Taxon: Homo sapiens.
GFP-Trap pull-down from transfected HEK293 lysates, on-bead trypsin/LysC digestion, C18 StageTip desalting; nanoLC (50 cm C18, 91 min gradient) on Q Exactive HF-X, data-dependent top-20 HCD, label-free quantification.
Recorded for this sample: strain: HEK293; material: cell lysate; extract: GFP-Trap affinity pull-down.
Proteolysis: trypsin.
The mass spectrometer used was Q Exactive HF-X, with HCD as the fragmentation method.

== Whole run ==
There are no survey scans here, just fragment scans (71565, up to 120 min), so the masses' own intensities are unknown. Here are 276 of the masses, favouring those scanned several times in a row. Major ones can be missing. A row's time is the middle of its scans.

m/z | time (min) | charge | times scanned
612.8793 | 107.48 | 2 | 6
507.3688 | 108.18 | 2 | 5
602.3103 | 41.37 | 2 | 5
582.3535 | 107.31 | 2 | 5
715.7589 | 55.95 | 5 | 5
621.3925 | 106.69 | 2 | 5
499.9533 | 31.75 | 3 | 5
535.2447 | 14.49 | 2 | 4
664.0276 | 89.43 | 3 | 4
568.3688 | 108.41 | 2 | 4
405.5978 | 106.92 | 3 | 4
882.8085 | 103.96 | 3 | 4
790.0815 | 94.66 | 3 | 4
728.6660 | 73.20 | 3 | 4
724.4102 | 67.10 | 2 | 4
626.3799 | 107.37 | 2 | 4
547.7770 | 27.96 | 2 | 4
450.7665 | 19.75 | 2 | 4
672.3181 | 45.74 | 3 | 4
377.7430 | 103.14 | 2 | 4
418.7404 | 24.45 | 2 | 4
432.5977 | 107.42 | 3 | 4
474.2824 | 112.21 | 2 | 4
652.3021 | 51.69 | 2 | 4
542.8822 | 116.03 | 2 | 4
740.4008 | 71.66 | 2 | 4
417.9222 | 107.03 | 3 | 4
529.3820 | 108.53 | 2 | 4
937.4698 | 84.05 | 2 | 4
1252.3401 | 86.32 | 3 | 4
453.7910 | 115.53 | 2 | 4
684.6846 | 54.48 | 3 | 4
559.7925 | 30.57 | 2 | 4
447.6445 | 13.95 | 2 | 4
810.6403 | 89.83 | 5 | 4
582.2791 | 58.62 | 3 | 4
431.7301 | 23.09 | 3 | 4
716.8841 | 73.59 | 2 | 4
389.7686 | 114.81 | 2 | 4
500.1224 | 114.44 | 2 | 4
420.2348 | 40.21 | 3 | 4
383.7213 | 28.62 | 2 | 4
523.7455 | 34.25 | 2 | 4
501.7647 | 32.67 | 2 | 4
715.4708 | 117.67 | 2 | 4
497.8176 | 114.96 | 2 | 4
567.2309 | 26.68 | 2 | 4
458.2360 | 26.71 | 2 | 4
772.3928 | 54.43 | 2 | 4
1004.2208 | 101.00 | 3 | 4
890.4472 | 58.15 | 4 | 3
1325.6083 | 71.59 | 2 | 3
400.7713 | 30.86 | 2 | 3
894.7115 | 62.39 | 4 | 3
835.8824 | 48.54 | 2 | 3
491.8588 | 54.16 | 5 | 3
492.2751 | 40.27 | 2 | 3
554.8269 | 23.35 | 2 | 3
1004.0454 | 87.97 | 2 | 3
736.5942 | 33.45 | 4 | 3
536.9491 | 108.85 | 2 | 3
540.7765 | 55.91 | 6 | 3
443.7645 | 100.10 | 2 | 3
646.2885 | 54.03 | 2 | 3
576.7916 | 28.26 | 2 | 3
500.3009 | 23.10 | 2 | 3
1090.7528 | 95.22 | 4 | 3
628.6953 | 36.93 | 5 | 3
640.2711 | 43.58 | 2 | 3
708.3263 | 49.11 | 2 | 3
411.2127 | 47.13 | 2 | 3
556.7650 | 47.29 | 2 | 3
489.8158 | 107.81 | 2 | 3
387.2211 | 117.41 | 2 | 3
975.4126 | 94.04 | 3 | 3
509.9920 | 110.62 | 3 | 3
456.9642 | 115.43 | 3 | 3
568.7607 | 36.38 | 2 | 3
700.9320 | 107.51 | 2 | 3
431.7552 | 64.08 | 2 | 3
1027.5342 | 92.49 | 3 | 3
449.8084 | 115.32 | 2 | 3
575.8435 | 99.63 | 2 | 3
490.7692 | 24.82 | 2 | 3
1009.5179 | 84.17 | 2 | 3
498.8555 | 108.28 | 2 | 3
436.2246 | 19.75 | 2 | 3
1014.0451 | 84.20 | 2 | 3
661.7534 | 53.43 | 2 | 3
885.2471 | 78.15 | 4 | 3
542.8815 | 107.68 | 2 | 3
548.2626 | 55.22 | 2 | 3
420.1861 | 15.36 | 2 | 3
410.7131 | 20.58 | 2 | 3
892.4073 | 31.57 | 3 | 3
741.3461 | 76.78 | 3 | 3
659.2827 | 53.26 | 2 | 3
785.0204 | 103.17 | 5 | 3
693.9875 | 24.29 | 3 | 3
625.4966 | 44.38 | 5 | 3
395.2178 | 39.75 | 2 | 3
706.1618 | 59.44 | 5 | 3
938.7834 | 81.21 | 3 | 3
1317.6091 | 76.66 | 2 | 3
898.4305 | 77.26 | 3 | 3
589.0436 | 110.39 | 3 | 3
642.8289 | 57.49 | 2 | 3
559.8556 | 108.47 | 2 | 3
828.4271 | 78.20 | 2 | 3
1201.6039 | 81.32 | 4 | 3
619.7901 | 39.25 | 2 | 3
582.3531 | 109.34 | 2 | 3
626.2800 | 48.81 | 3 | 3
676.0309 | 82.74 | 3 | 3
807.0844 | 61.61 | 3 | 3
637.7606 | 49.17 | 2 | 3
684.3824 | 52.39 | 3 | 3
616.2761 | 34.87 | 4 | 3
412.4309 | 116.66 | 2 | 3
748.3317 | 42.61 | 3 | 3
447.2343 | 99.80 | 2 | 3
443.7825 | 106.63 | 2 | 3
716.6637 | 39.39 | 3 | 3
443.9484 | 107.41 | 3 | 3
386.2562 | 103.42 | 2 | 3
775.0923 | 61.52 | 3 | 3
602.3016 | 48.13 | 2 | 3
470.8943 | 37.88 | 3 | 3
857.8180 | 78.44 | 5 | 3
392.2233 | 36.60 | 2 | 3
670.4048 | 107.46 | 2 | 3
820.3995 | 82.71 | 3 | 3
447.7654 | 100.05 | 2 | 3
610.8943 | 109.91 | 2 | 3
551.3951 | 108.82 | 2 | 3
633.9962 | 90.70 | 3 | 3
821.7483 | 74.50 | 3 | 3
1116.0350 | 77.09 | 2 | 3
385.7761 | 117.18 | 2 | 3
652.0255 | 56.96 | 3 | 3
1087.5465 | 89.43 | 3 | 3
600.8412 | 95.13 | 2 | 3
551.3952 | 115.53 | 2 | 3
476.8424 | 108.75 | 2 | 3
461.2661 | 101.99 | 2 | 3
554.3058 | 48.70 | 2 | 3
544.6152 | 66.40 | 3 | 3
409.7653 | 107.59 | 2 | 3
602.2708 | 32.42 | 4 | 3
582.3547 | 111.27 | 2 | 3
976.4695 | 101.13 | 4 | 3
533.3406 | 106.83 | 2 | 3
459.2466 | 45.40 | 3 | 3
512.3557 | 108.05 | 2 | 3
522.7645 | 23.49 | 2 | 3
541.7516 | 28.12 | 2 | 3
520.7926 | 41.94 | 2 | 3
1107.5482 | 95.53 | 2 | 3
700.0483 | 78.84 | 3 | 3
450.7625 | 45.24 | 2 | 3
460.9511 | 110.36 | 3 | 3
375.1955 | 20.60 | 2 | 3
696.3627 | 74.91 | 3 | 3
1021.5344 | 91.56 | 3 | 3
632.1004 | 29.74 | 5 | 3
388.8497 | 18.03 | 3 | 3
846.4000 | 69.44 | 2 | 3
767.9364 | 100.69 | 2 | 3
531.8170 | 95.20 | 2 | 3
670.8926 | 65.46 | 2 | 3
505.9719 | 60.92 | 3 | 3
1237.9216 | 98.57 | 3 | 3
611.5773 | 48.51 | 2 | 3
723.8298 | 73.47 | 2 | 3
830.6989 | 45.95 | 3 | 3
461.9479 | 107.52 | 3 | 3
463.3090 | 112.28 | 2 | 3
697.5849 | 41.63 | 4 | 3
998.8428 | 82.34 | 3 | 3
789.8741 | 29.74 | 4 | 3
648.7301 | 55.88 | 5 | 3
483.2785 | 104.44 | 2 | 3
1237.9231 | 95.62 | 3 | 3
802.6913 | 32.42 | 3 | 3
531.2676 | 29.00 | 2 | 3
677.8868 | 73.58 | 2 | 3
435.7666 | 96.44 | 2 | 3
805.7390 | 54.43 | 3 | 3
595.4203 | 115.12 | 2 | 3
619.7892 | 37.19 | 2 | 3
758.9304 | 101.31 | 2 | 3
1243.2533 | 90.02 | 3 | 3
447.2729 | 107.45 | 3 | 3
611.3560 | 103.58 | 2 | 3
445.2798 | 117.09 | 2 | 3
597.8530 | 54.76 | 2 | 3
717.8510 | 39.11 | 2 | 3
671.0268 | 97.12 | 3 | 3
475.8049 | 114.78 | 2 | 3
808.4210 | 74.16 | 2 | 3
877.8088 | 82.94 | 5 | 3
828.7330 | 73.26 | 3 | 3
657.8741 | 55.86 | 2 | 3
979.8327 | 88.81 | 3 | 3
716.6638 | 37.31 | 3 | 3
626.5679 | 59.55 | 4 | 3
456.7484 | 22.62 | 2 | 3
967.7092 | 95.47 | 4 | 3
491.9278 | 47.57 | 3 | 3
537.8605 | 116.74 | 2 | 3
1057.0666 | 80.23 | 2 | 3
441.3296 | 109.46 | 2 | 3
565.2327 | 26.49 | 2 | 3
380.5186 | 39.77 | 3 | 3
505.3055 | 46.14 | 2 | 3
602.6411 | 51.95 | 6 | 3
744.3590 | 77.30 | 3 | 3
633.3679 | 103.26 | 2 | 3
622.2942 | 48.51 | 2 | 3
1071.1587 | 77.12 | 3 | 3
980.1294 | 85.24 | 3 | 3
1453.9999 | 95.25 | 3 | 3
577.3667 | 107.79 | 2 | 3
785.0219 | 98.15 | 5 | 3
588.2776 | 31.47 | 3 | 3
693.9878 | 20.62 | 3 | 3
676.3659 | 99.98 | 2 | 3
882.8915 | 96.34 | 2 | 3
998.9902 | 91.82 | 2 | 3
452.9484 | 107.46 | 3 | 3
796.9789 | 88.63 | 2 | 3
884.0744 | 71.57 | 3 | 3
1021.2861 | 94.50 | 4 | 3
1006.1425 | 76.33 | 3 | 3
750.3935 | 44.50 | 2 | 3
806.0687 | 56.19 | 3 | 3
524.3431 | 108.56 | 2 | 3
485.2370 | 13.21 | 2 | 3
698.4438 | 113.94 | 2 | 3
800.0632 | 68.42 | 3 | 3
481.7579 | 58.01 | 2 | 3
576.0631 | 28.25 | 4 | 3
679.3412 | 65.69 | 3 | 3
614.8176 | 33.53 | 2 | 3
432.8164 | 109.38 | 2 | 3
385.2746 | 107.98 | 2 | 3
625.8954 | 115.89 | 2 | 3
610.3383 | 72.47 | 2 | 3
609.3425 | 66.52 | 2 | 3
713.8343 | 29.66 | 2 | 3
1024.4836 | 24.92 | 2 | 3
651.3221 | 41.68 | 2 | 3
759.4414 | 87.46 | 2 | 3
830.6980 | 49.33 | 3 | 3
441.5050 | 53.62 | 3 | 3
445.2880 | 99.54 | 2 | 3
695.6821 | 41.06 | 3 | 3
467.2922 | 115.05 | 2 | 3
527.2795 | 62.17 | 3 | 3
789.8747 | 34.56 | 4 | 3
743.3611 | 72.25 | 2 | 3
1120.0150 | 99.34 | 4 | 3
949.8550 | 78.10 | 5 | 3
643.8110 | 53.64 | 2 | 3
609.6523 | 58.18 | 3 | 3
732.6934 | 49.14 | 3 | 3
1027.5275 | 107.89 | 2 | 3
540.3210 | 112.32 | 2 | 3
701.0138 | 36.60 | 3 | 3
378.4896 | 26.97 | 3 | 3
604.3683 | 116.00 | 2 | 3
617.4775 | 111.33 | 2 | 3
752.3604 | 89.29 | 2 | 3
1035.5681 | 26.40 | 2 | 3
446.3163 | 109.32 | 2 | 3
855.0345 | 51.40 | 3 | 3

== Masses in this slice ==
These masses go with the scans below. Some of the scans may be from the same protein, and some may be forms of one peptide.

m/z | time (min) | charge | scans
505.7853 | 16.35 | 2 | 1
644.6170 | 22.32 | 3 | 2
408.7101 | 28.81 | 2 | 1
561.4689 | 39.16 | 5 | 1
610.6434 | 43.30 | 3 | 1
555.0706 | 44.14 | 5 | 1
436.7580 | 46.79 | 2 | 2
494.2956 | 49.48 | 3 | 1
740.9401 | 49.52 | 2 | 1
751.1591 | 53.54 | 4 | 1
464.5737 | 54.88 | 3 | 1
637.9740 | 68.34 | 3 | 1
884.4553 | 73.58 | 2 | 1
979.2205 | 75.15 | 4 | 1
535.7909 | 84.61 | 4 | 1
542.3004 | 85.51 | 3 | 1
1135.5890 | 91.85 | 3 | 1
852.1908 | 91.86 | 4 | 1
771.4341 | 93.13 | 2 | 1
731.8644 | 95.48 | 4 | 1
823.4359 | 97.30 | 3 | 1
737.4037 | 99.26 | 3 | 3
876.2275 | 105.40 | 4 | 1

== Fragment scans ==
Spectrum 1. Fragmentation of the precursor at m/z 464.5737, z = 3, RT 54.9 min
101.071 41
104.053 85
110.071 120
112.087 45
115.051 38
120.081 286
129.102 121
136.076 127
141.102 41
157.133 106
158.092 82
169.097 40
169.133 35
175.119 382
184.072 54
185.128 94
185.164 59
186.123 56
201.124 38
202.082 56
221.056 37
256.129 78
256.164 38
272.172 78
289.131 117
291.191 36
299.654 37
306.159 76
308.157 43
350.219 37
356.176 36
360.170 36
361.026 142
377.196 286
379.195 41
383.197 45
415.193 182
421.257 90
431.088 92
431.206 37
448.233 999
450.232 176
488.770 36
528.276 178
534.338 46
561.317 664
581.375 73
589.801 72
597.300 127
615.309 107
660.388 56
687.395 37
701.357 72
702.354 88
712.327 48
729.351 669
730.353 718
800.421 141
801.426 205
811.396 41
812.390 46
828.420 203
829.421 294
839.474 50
ID: GGVSDHSAFLFVR
Conf.: probable
Protein: Myomesin-2 (MYOM2, P54296)
What each peak is:
110.071	imm(H)
112.087	imm(R-NH3)
115.051	b2
120.081	imm(F)
158.092	y1-NH3
175.119	y1
186.123	a3
421.257	y3
488.770	y8++
534.338	y4
589.801	y10++
839.474	y7
Another precursor seems to contribute: REELSNVLAAMR, 3+, precursor 463.58. Ions: y2 306.159, y3 377.196, b3 415.193, y4 448.233, b4 528.276, y5 561.317, b5 615.309, y6 660.388, b6 729.351, b7 828.420

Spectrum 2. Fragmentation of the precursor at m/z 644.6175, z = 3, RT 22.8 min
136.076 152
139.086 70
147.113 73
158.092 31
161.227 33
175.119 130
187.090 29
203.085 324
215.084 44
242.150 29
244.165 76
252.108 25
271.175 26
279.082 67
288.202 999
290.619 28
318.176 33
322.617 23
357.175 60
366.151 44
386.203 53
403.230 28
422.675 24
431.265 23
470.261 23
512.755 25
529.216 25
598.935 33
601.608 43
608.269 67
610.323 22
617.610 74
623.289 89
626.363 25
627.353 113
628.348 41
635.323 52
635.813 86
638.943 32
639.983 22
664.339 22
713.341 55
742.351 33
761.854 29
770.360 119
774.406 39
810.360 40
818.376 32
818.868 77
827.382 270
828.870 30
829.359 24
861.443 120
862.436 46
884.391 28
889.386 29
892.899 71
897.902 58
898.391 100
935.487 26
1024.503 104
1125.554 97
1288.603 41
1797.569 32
ID: M[Oxidation]MNGGHYTYSENRVEK
Conf.: probable
Other candidates: MM[Oxidation]NGGHYTYSENRVEK - outside chance
Protein: Parkinson disease protein 7 (PARK7, Q99497)
What each peak is for the leading candidate:
136.076	imm(Y)
147.113	y1
215.084	b2-CH4SO
252.108	int GGH
279.082	b2
322.617	b6++
366.151	int NGGH
512.755	y8++
627.353	y5-H2O
628.348	y5-NH3
635.813	y10-H2O++
638.943	prec-NH3+++
713.341	y11++
761.854	y13-NH3++
770.360	y13++
774.406	y6
818.376	y14-H2O++
818.868	y14-NH3++
827.382	y14++
861.443	y7
884.391	y15-NH3++
892.899	y15++
1024.503	y8
1125.554	y9
1288.603	y10

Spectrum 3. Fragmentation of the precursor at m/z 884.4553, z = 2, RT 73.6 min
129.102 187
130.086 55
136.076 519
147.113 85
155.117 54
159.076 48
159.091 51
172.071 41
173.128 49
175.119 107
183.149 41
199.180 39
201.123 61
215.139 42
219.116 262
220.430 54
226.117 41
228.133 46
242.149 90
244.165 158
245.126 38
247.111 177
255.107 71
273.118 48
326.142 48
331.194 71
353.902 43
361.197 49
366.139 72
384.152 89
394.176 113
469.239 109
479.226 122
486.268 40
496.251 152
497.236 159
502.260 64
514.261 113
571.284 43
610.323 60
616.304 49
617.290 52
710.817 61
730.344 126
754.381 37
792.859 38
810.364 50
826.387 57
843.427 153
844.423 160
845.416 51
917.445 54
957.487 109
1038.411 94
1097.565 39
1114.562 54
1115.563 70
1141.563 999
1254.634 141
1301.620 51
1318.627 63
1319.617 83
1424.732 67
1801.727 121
ID: NGTAGLIPSPELQEWR
Conf.: secure
Protein: Peripheral plasma membrane protein CASK (CASK, O14936)
What each peak is:
159.091	imm(W)
172.071	b2
175.119	y1
242.149	int AGL
245.126	a3
255.107	b3-H2O
273.118	b3
326.142	b4-H2O
361.197	y2
384.152	b5-NH3
486.268	a6
496.251	b6-H2O
497.236	b6-NH3
514.261	b6
571.284	y9++
610.323	b7-NH3
957.487	y7
1141.563	y9
1254.634	y10
1424.732	y12

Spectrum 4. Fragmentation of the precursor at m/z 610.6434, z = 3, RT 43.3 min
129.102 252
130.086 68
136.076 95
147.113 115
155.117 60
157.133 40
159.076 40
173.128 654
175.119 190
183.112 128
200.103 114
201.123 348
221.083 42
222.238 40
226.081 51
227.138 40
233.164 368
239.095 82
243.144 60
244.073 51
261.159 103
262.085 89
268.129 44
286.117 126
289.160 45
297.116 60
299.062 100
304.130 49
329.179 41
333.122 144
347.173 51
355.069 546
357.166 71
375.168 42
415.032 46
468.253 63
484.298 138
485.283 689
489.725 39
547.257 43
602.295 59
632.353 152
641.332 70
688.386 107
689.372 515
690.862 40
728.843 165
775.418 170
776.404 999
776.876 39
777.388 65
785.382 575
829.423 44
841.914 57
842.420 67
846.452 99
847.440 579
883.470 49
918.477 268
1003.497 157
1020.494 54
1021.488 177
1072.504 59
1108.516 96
ID: FIINDREVSDSEIHR
Conf.: probable
Protein: Myomesin-2 (MYOM2, P54296)
What each peak is:
175.119	y1
233.164	a2
261.159	b2
641.332	y5
728.843	y12++
776.876	y13-NH3++
785.382	y13++
841.914	y14++
842.420	y14++ M+1

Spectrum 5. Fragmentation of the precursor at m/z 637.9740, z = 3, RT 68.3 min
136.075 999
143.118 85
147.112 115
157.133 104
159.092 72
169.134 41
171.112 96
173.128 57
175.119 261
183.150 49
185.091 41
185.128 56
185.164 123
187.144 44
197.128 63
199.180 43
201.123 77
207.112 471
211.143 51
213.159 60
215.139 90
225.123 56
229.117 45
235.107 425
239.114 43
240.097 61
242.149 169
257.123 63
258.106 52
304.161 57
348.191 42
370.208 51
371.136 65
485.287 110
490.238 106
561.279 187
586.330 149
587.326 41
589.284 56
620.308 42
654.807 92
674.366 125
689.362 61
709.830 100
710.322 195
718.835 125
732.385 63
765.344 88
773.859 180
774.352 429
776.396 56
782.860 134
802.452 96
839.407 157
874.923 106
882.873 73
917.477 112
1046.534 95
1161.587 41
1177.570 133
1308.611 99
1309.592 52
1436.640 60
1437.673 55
ID: YAIQQMMEDKLAWER
Conf.: secure
Protein: Myomesin-2 (MYOM2, P54296)
What each peak is:
136.075	imm(Y)
157.133	int AI-CO
159.092	imm(W)
175.119	y1
185.128	int AI
207.112	a2
235.107	b2
242.149	int IQ
257.123	int QQ
304.161	y2
348.191	b3
370.208	int IQQ
490.238	y3
561.279	y4
589.284	y9++
654.807	y10++
674.366	y5
709.830	y11-H2O++
710.322	y11-NH3++
718.835	y11++
773.859	y12-H2O++
774.352	y12-NH3++
782.860	y12++
802.452	y6
839.407	y13++
874.923	y14++
917.477	y7
1046.534	y8
1177.570	y9
1308.611	y10
1436.640	y11

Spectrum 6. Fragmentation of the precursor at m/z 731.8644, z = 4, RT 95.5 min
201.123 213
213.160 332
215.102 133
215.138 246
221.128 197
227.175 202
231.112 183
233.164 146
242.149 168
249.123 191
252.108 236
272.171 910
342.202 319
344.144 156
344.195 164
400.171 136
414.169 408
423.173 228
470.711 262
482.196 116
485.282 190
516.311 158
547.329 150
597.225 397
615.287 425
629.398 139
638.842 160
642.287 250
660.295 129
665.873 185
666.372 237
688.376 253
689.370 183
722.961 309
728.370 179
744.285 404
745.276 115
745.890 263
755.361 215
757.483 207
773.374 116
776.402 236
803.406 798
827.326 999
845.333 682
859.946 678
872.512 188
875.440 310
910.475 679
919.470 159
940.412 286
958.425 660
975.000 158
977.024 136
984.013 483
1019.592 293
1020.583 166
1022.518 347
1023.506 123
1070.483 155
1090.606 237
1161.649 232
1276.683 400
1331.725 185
ID: HNTEDFTLFTLDDVDAAFDKIQQLK
Conf.: secure
Protein: Cleavage and polyadenylation specificity factor subunit 2 (CPSF2, Q9P2I0)
What each peak is:
215.102	int DV
215.138	int TL
221.128	int FT-CO
231.112	int FT-H2O
242.149	int IQ
249.123	int FT
252.108	b2
344.144	int LDD
414.169	b7-H2O++
423.173	b7++
470.711	b8-H2O++
482.196	b4
516.311	y4
597.225	b5
629.398	y5
638.842	y11++
688.376	y12++
744.285	b6
745.890	y13++
757.483	y6
803.406	y14++
827.326	b7-H2O
845.333	b7
859.946	y15++
872.512	y7
910.475	y16++
940.412	b8-H2O
958.425	b8
975.000	y17-H2O++
984.013	y17++
1019.592	y8
1090.606	y9
1161.649	y10
1276.683	y11
Another precursor seems to contribute: VLEVFFIPMDPR, 2+, precursor 731.89. Ions: b2 213.160, y2 272.171, b3 342.202, y5 615.287, y6 728.370, y7 875.440

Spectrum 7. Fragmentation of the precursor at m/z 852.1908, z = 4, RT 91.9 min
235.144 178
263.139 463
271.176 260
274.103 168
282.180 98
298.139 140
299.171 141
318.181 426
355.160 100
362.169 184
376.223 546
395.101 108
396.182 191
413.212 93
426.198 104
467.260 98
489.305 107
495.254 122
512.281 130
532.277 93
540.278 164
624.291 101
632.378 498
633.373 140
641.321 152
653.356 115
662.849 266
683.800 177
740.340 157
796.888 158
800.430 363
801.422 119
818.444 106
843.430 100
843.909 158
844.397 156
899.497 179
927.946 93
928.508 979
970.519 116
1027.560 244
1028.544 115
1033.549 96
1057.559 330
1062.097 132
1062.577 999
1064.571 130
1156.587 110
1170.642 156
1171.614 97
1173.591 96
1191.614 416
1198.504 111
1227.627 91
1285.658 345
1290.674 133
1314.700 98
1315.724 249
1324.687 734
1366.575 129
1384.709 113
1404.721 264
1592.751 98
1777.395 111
ID: VYLLPDGREEGAGGSAGGPALLPAEGAVFLTTYR at M+1
Conf.: uncertain
Protein: Myotubularin-related protein 5 (SBF1, O95248), if the peptide is right
What each peak is:
235.144	a2
263.139	b2
282.180	int PAL
298.139	int PAE
318.181	y5-H2O++
355.160	int PAEG
376.223	b3
426.198	int PAEGA
489.305	b4
540.278	y4
653.356	y5
662.849	y12++
800.430	y6
843.909	b18++
899.497	y7
927.946	b20++
970.519	y8
1027.560	y9
1156.587	y10
1227.627	y11
1324.687	y12

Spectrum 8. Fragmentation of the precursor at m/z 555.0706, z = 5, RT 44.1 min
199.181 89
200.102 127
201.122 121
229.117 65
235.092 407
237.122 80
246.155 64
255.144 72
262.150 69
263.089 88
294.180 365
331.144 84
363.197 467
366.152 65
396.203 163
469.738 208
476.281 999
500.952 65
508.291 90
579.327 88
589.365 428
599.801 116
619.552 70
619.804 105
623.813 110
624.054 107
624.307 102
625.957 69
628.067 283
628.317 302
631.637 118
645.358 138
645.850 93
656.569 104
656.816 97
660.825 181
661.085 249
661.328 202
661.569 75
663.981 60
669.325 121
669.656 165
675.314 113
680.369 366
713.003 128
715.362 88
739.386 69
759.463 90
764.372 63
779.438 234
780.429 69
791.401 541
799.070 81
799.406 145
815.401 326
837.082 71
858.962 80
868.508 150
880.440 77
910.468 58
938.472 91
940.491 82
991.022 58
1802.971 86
ID: MMNGGHYTYSENRVEKDGLILTSR
Conf.: secure
Protein: Parkinson disease protein 7 (PARK7, Q99497)
What each peak is:
235.092	a2
262.150	y2
263.089	b2
363.197	y3
366.152	int NGGH
476.281	y4
500.952	y13+++
589.365	y5
715.362	y18+++
759.463	y7
799.070	y21+++
799.406	y21+++ M+1
837.082	y22+++
858.962	y15++
940.491	y16++
991.022	y17++

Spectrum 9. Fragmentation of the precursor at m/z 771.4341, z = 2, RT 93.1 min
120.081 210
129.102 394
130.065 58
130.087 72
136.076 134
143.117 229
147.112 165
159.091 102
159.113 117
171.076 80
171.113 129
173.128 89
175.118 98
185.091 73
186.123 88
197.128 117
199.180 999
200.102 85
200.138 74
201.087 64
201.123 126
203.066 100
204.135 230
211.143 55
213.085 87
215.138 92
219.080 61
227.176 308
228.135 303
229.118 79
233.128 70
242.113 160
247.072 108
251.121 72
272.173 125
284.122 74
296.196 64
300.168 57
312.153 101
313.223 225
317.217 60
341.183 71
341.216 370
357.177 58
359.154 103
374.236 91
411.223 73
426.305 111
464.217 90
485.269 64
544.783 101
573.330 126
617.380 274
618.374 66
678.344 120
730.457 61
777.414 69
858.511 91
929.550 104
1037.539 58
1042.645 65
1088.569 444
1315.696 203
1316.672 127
ID: LIGGLPDVVTIMEGK
Conf.: secure
Protein: Myomesin-2 (MYOM2, P54296)
What each peak is:
129.102	y1-H2O
130.087	y1-NH3
147.112	y1
186.123	y2-H2O
199.180	a2
204.135	y2
227.176	b2
228.135	int IGG
312.153	int PDV
313.223	a4
341.216	b4
411.223	int PDVV
464.217	y4
544.783	y10++
678.344	y6
777.414	y7
1088.569	y10
1315.696	y13

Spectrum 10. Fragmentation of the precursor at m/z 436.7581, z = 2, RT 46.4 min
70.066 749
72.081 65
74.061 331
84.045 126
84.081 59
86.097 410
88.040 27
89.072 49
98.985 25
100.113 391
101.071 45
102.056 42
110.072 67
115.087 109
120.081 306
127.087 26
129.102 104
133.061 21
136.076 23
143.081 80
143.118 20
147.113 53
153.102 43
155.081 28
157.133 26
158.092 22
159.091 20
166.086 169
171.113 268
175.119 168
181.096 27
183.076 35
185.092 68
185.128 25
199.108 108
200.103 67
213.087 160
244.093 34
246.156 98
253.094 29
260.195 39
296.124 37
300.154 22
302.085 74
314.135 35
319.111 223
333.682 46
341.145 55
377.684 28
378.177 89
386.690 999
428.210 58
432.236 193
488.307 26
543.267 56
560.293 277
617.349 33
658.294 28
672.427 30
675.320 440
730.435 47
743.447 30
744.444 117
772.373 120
ID: AALEELVK
Conf.: uncertain
Protein: Histidine--tRNA ligase, cytoplasmic (HARS1, P12081), if the peptide is right
What each peak is:
72.081	imm(V)
84.045	imm(E-H2O)
84.081	imm(K-NH3)
86.097	imm(L/I)
102.056	imm(E)
115.087	a2
129.102	y1-H2O
143.081	b2
147.113	y1
488.307	y4
617.349	y5
730.435	y6

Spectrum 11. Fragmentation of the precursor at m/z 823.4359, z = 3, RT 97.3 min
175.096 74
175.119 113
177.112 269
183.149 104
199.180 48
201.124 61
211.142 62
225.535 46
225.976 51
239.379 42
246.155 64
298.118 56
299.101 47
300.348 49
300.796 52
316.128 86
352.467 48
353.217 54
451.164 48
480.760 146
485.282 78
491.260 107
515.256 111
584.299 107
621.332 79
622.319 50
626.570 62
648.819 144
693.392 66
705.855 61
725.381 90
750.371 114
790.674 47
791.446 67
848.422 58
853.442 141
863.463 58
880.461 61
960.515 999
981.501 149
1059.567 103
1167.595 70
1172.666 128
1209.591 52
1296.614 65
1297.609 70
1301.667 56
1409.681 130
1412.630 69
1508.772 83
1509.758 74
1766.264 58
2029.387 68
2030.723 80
ID: GVRSDPLQQWELVPIEVFEAR
Conf.: secure
Protein: Myotubularin-related protein 5 (SBF1, O95248)
What each peak is:
175.119	y1
183.149	int PL-CO
211.142	int PL
246.155	y2
298.118	int WE-H2O
316.128	int WE
480.760	y8++
491.260	b9++
515.256	b5
584.299	b10++
621.332	y5
648.819	b11++
725.381	b7
750.371	y6
853.442	b8
863.463	y7
960.515	y8
981.501	b9
1059.567	y9
1167.595	b10
1172.666	y10
1296.614	b11
1297.609	b11 M+1
1508.772	b13

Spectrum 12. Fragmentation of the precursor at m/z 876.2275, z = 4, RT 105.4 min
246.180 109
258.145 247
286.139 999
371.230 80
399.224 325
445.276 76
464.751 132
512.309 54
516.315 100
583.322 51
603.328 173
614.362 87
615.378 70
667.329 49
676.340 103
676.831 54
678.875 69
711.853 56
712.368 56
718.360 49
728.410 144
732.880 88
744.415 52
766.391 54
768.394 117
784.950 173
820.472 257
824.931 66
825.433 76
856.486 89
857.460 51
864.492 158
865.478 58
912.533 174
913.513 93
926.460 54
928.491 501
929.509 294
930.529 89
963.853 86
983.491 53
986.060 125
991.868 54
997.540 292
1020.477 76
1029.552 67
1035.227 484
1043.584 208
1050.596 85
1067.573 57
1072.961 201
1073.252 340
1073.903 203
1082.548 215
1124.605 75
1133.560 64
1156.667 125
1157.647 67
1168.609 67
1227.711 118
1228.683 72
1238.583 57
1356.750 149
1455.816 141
ID: DGLILTSRGPGTSFEFALAIVEALNGKEVAAQVK
Conf.: secure
Protein: Parkinson disease protein 7 (PARK7, Q99497)
What each peak is:
246.180	y2
258.145	a3
286.139	b3
371.230	a4
399.224	b4
445.276	y4
512.309	b5
516.315	y5
614.362	y12++
615.378	y6
678.875	y13++
728.410	y14++
744.415	y7
766.391	b15++
784.950	y15++
820.472	y16++
856.486	b8
912.533	y18++
913.513	b9
963.853	y28+++
986.060	y19++
997.540	y29+++
1035.227	y30+++
1043.584	y10
1050.596	y20++
1067.573	b11
1156.667	y11
1227.711	y12
1356.750	y13
1455.816	y14

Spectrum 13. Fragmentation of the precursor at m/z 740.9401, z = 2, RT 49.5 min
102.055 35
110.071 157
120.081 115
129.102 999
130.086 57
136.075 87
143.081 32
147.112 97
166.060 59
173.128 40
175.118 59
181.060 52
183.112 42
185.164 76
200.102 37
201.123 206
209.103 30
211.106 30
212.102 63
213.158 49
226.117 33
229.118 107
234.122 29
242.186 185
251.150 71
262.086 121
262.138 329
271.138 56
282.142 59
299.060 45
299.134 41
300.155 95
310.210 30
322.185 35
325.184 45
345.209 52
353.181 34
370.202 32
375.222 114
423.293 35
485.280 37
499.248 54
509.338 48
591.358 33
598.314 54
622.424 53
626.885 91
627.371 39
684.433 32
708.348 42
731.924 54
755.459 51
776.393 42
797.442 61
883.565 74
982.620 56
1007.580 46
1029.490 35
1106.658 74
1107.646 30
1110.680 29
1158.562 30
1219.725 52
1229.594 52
ID: EVAAQVKAPLVLKD
Conf.: secure
Protein: Parkinson disease protein 7 (PARK7, Q99497)
What each peak is:
102.055	a1
201.123	a2
211.106	b2-H2O
229.118	b2
262.138	y2
271.138	int AAQ
282.142	b3-H2O
300.155	b3
310.210	int PLV
353.181	b4-H2O
375.222	y3
423.293	int PLVL
499.248	b5
591.358	y11++
598.314	b6
626.885	y12++
684.433	y6
731.924	prec-H2O++
755.459	y7
797.442	b8
883.565	y8
982.620	y9
1007.580	b10
1106.658	b11
1110.680	y10
1219.725	b12

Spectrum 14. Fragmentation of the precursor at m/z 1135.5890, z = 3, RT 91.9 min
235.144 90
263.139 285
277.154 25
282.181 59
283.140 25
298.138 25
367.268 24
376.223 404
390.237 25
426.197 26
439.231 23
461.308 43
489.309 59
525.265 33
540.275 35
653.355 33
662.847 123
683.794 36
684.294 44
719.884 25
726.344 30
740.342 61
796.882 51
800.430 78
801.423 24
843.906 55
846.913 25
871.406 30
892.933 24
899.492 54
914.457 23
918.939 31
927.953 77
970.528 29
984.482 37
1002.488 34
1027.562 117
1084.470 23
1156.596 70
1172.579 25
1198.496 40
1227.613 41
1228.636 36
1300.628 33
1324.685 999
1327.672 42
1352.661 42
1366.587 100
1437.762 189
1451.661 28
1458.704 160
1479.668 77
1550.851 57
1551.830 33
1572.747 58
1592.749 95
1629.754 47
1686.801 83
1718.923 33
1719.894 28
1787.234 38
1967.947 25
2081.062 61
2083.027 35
ID: VYLLPDGREEGAGGSAGGPALLPAEGAVFLTTYR
Conf.: secure
Protein: Myotubularin-related protein 5 (SBF1, O95248)
What each peak is:
235.144	a2
263.139	b2
277.154	int YL
282.181	int PAL
283.140	int AGGP
298.138	int PAE
376.223	b3
390.237	int YLL
426.197	int PAEGA
439.231	y3
461.308	a4
489.309	b4
525.265	int PAEGAV
540.275	y4
653.355	y5
662.847	y12++
684.294	int PDGREE
800.430	y6
843.906	b18++
899.492	y7
918.939	b20-H2O++
927.953	b20++
970.528	y8
984.482	b21++
1027.562	y9
1156.596	y10
1172.579	b10
1227.613	y11
1300.628	b12
1324.685	y12
1352.661	y28++
1437.762	y13
1458.704	y30++
1550.851	y14
1572.747	b16
1629.754	b17
1686.801	b18
1718.923	y16
1967.947	b21
2081.062	b22

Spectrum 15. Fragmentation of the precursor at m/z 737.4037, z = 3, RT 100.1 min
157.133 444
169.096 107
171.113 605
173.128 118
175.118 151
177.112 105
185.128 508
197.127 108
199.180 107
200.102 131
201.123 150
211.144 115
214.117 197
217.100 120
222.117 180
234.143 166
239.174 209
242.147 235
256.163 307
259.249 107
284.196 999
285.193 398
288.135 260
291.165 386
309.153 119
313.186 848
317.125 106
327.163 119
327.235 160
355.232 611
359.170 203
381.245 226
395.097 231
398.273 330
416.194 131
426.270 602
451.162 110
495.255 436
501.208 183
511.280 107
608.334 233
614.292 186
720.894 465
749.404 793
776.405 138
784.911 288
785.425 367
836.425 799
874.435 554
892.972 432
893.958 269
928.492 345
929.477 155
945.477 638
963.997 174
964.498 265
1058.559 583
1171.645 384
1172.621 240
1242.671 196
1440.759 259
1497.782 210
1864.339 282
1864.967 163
ID: GLIAAICAGPTALLAHEIGFGSK
Conf.: secure
Protein: Parkinson disease protein 7 (PARK7, Q99497)
What each peak is:
157.133	int IA-CO
171.113	b2
185.128	int IA
217.100	int IC
234.143	y2
256.163	int IAA
284.196	b3
288.135	int AIC
291.165	y3
327.163	int AGPT
327.235	a4
355.232	b4
398.273	a5
426.270	b5
495.255	y5
608.334	y6
720.894	y14++
749.404	y15++
776.405	y16-NH3++
784.911	y16++
836.425	y17++
874.435	y8
892.972	y18++
928.492	y19++
945.477	y9
963.997	y20++
964.498	y20++ M+1
1058.559	y10
1171.645	y11
1242.671	y12
1440.759	y14
1497.782	y15

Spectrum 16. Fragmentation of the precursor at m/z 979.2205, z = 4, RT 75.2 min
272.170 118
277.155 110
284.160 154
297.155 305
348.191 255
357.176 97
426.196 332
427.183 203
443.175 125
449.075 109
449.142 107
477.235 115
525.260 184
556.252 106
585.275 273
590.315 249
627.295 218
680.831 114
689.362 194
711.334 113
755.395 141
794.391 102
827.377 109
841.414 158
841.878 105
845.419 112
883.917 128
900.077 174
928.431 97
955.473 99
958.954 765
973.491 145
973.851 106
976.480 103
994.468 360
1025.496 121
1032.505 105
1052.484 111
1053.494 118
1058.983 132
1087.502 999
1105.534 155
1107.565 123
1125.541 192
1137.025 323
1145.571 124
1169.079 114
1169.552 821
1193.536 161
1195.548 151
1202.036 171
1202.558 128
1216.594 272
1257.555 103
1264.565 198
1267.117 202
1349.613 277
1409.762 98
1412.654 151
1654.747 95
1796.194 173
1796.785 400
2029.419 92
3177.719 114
ID: ALYLEPTEDLAPAQEVGEAPSQEDERSALDVASEQR
Conf.: probable
Protein: Myotubularin-related protein 5 (SBF1, O95248)
What each peak is:
297.155	int PAQ
348.191	b3
357.176	int QEV
426.196	int PAQE
443.175	int PTED
590.315	b5
627.295	int PTEDLA
680.831	y12++
689.362	y6
900.077	y25+++
958.954	y17++
994.468	y18++
1032.505	b9
1058.983	y19++
1087.502	y20++
1137.025	y21++
1145.571	b10
1216.594	b11
1349.613	y25++

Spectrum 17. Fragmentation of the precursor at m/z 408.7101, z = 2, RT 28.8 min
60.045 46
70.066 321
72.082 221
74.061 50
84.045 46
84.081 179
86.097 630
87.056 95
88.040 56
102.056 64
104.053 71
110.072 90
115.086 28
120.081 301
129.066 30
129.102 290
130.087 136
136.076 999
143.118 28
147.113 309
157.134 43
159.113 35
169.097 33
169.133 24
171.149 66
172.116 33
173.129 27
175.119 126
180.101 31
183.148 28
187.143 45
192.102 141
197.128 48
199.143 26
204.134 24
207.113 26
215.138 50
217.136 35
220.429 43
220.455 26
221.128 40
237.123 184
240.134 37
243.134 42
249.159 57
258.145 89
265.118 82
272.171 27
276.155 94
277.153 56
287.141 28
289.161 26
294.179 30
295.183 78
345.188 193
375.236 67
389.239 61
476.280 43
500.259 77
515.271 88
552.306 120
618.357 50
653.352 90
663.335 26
ID: no confident match

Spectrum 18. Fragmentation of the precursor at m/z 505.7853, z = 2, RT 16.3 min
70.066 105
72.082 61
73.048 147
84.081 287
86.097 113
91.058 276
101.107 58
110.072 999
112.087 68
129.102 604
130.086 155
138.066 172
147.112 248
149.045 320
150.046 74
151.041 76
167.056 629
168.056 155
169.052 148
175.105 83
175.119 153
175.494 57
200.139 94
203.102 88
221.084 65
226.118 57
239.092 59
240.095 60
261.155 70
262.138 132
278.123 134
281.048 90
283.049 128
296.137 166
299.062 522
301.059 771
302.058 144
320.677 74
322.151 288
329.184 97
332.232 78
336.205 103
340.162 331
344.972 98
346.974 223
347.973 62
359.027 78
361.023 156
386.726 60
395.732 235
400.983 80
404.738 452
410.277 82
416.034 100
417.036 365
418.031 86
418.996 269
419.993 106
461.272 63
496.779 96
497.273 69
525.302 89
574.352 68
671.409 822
ID: TTHPLAKDK
Conf.: secure
Protein: Parkinson disease protein 7 (PARK7, Q99497)
What each peak is:
70.066	imm(P)
84.081	imm(K-NH3)
86.097	imm(L/I)
101.107	imm(K)
110.072	imm(H)
129.102	y1-H2O
130.086	y1-NH3
147.112	y1
175.105	a2
203.102	b2
262.138	y2
322.151	b3-H2O
336.205	y6++
340.162	b3
395.732	y7-H2O++
404.738	y7++
410.277	int PLAK
461.272	y4
496.779	prec-H2O++
497.273	prec-NH3++
525.302	int PLAKD
574.352	y5
671.409	y6

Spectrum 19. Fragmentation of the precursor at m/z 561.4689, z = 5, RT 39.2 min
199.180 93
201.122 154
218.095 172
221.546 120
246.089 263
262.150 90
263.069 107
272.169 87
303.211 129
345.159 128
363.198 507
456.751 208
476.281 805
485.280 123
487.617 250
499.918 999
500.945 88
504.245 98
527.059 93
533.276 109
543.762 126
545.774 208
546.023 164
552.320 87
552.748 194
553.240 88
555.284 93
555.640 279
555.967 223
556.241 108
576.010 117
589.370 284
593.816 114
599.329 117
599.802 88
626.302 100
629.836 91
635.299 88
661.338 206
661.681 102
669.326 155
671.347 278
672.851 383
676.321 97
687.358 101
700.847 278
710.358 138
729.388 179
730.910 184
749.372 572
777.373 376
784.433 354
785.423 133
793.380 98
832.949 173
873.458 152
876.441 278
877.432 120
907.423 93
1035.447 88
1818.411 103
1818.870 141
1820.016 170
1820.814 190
Relative to scan 8, the neutral mass is about 31.99 Da heavier. The peaks in common include scan 8's y2, y3, y4 and y5.
ID: M[Oxidation]M[Oxidation]NGGHYTYSENRVEKDGLILTSR
Conf.: uncertain
Protein: Parkinson disease protein 7 (PARK7, Q99497), if the peptide is right
What each peak is:
262.150	y2
363.198	y3
476.281	y4
589.370	y5

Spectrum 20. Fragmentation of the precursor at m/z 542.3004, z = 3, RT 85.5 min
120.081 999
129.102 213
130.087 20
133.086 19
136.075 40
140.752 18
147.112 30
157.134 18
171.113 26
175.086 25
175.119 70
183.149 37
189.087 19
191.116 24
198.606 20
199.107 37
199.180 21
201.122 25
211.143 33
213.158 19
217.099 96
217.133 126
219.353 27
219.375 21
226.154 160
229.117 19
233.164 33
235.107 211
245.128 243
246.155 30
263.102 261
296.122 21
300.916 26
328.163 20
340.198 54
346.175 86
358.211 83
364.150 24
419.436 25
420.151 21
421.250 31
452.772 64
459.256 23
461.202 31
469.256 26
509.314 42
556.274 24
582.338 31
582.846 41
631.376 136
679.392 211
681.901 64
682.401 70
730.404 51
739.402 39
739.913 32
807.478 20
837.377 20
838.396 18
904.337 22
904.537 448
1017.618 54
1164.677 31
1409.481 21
ID: FDTPFLPKPLFFR
Conf.: secure
Protein: Ribosomal RNA processing protein 1 homolog B (RRP1B, Q14684)
What each peak is:
120.081	imm(F)
171.113	int TP-CO
175.119	y1
183.149	int LP-CO
199.107	int TP
211.143	int LP
217.133	int PF-CO
226.154	int PK
235.107	a2
245.128	int PF
263.102	b2
328.163	int TPF-H2O
340.198	y5++
346.175	int TPF
358.211	int PFL
364.150	b3
421.250	y10+++
452.772	y7++
459.256	int TPFL
461.202	b4
469.256	y3
509.314	y8++
582.338	y4
582.846	y9++
631.376	y10++
679.392	y5
681.901	y11++
682.401	y11++ M+1
730.404	y12-H2O++
739.402	y12++
807.478	y6
904.537	y7
1017.618	y8
1164.677	y9

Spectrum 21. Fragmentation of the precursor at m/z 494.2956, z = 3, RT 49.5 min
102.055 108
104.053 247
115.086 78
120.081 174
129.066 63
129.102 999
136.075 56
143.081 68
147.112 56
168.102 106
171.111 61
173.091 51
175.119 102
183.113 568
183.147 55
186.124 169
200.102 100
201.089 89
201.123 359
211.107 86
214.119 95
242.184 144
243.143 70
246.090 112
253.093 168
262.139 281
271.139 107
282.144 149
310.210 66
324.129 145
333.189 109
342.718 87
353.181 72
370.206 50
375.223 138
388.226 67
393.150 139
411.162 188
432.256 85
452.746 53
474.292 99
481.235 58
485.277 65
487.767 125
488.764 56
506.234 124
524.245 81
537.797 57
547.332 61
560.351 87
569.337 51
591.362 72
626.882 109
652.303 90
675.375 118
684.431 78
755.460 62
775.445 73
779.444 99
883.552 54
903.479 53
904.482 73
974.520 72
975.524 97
Same neutral mass as scan 13, at another charge and at about the same time. Shared peaks include that scan's y2, y3, y6, y7, y8, y11++ and y12++.
ID: EVAAQVKAPLVLKD
Conf.: secure
Protein: Parkinson disease protein 7 (PARK7, Q99497)
What each peak is:
102.055	a1
201.123	a2
211.107	b2-H2O
262.139	y2
271.139	int AAQ
282.144	b3-H2O
310.210	int PLV
342.718	y6++
353.181	b4-H2O
370.206	int VAAQ
375.223	y3
474.292	y4
481.235	b5-H2O
547.332	y10-NH3++
591.362	y11++
626.882	y12++
684.431	y6
755.460	y7
779.444	b8-H2O
883.552	y8
Another precursor seems to contribute: DHASIQMNVAEVDKVTGR, 4+, precursor 493.25. Ions: y1 175.119, b2 253.093, b3 324.129, y3 333.189, b4 411.162, y4 432.256, b5 524.245, y5 560.351, b6 652.303, y6 675.375, y9 974.520

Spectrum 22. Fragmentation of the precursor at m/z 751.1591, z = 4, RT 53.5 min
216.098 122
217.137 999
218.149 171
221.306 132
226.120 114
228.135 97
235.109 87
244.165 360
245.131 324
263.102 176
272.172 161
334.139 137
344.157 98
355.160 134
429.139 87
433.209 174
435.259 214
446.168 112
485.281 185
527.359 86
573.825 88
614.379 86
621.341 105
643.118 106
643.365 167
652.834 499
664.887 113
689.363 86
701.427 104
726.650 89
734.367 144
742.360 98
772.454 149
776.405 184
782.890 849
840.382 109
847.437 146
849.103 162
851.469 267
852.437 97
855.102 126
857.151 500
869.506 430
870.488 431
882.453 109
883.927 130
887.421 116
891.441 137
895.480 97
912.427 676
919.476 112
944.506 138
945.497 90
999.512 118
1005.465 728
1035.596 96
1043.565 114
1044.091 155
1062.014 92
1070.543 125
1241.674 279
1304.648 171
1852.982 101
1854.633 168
ID: VAFDPEQKPLHGVLKTPTSSPASSPLVAK
Conf.: probable
Protein: Ribosomal RNA processing protein 1 homolog B (RRP1B, Q14684)
What each peak is:
218.149	y2
334.139	int AFD
355.160	int PEQ
433.209	b4
435.259	y9++
527.359	y5
614.379	y6
621.341	y13++
701.427	y7
772.454	y8
857.151	y25+++
869.506	y9
870.488	y18++
895.480	y26+++
944.506	y27+++
1035.596	y21-NH3++
1043.565	y11
1044.091	y21++
1241.674	y13

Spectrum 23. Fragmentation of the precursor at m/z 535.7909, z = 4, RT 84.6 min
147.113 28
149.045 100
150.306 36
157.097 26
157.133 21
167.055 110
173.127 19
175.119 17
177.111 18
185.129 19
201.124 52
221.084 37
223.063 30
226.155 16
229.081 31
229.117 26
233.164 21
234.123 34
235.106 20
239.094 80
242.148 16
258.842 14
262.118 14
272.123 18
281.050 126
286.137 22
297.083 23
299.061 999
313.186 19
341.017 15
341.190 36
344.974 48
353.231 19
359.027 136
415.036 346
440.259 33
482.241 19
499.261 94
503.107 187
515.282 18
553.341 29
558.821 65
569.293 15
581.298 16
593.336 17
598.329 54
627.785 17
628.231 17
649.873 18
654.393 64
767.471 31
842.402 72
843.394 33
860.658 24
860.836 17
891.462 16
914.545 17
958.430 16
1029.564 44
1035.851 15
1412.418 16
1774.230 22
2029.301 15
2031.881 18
ID: QRVDVEDLGVDFLTIVGHK
Conf.: secure
Protein: Selenocysteine lyase (SCLY, Q96I15)
What each peak is:
147.113	y1
341.190	y3
440.259	y4
482.241	b4-NH3
499.261	b4
515.282	y9++
553.341	y5
581.298	b5-NH3
593.336	y11++
598.329	b5
649.873	y12++
654.393	y6
767.471	y7
842.402	b7
891.462	b16-H2O++
914.545	y8
1029.564	y9

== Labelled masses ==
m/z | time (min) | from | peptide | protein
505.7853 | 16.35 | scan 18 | TTHPLAKDK | PARK7
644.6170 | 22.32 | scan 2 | M[Oxidation]MNGGHYTYSENRVEK (site uncertain) | PARK7
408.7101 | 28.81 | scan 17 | unknown | -
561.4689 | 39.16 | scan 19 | M[Oxidation]M[Oxidation]NGGHYTYSENRVEKDGLILTSR (uncertain) | PARK7, if the peptide is right
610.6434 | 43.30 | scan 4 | FIINDREVSDSEIHR | MYOM2
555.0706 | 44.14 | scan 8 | MMNGGHYTYSENRVEKDGLILTSR | PARK7
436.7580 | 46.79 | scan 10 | AALEELVK (uncertain) | HARS1, if the peptide is right
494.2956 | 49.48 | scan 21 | EVAAQVKAPLVLKD | PARK7
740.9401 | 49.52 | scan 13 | EVAAQVKAPLVLKD | PARK7
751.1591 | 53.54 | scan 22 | VAFDPEQKPLHGVLKTPTSSPASSPLVAK | RRP1B
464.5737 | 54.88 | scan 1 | GGVSDHSAFLFVR | MYOM2
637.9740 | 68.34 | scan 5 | YAIQQMMEDKLAWER | MYOM2
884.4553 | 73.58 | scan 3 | NGTAGLIPSPELQEWR | CASK
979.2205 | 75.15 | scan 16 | ALYLEPTEDLAPAQEVGEAPSQEDERSALDVASEQR | SBF1
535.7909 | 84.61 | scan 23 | QRVDVEDLGVDFLTIVGHK | SCLY
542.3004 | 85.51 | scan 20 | FDTPFLPKPLFFR | RRP1B
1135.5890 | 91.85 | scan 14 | VYLLPDGREEGAGGSAGGPALLPAEGAVFLTTYR | SBF1
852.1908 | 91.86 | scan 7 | VYLLPDGREEGAGGSAGGPALLPAEGAVFLTTYR at M+1 (only a guess) | SBF1, if the peptide is right
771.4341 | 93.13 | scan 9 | LIGGLPDVVTIMEGK | MYOM2
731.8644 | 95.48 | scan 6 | HNTEDFTLFTLDDVDAAFDKIQQLK | CPSF2
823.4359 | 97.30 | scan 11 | GVRSDPLQQWELVPIEVFEAR | SBF1
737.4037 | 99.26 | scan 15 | GLIAAICAGPTALLAHEIGFGSK | PARK7
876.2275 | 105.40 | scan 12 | DGLILTSRGPGTSFEFALAIVEALNGKEVAAQVK | PARK7

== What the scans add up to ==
- Scans 1, 4, 5 and 9: 4 peptides of Myomesin-2 (MYOM2, P54296). These scans cover residues 129-143, 361-373, 1049-1063 and 1346-1360 of its 1465 residues.
- Scans 2, 8, 12, 13, 15, 18 and 21: 6 peptides of Parkinson disease protein 7 (PARK7, Q99497). These scans cover residues 100-122 and 124-189 of its 189 residues. Scan 19 may belong here too.
- Scans 11, 14 and 16: 3 peptides of Myotubularin-related protein 5 (SBF1, O95248). These scans cover residues 697-732, 903-936 and 1338-1358 of its 1868 residues. Scan 7 may belong here too.
- Scans 20 and 22: 2 peptides of Ribosomal RNA processing protein 1 homolog B (RRP1B, Q14684). These scans cover residues 645-657 and 713-741 of its 758 residues.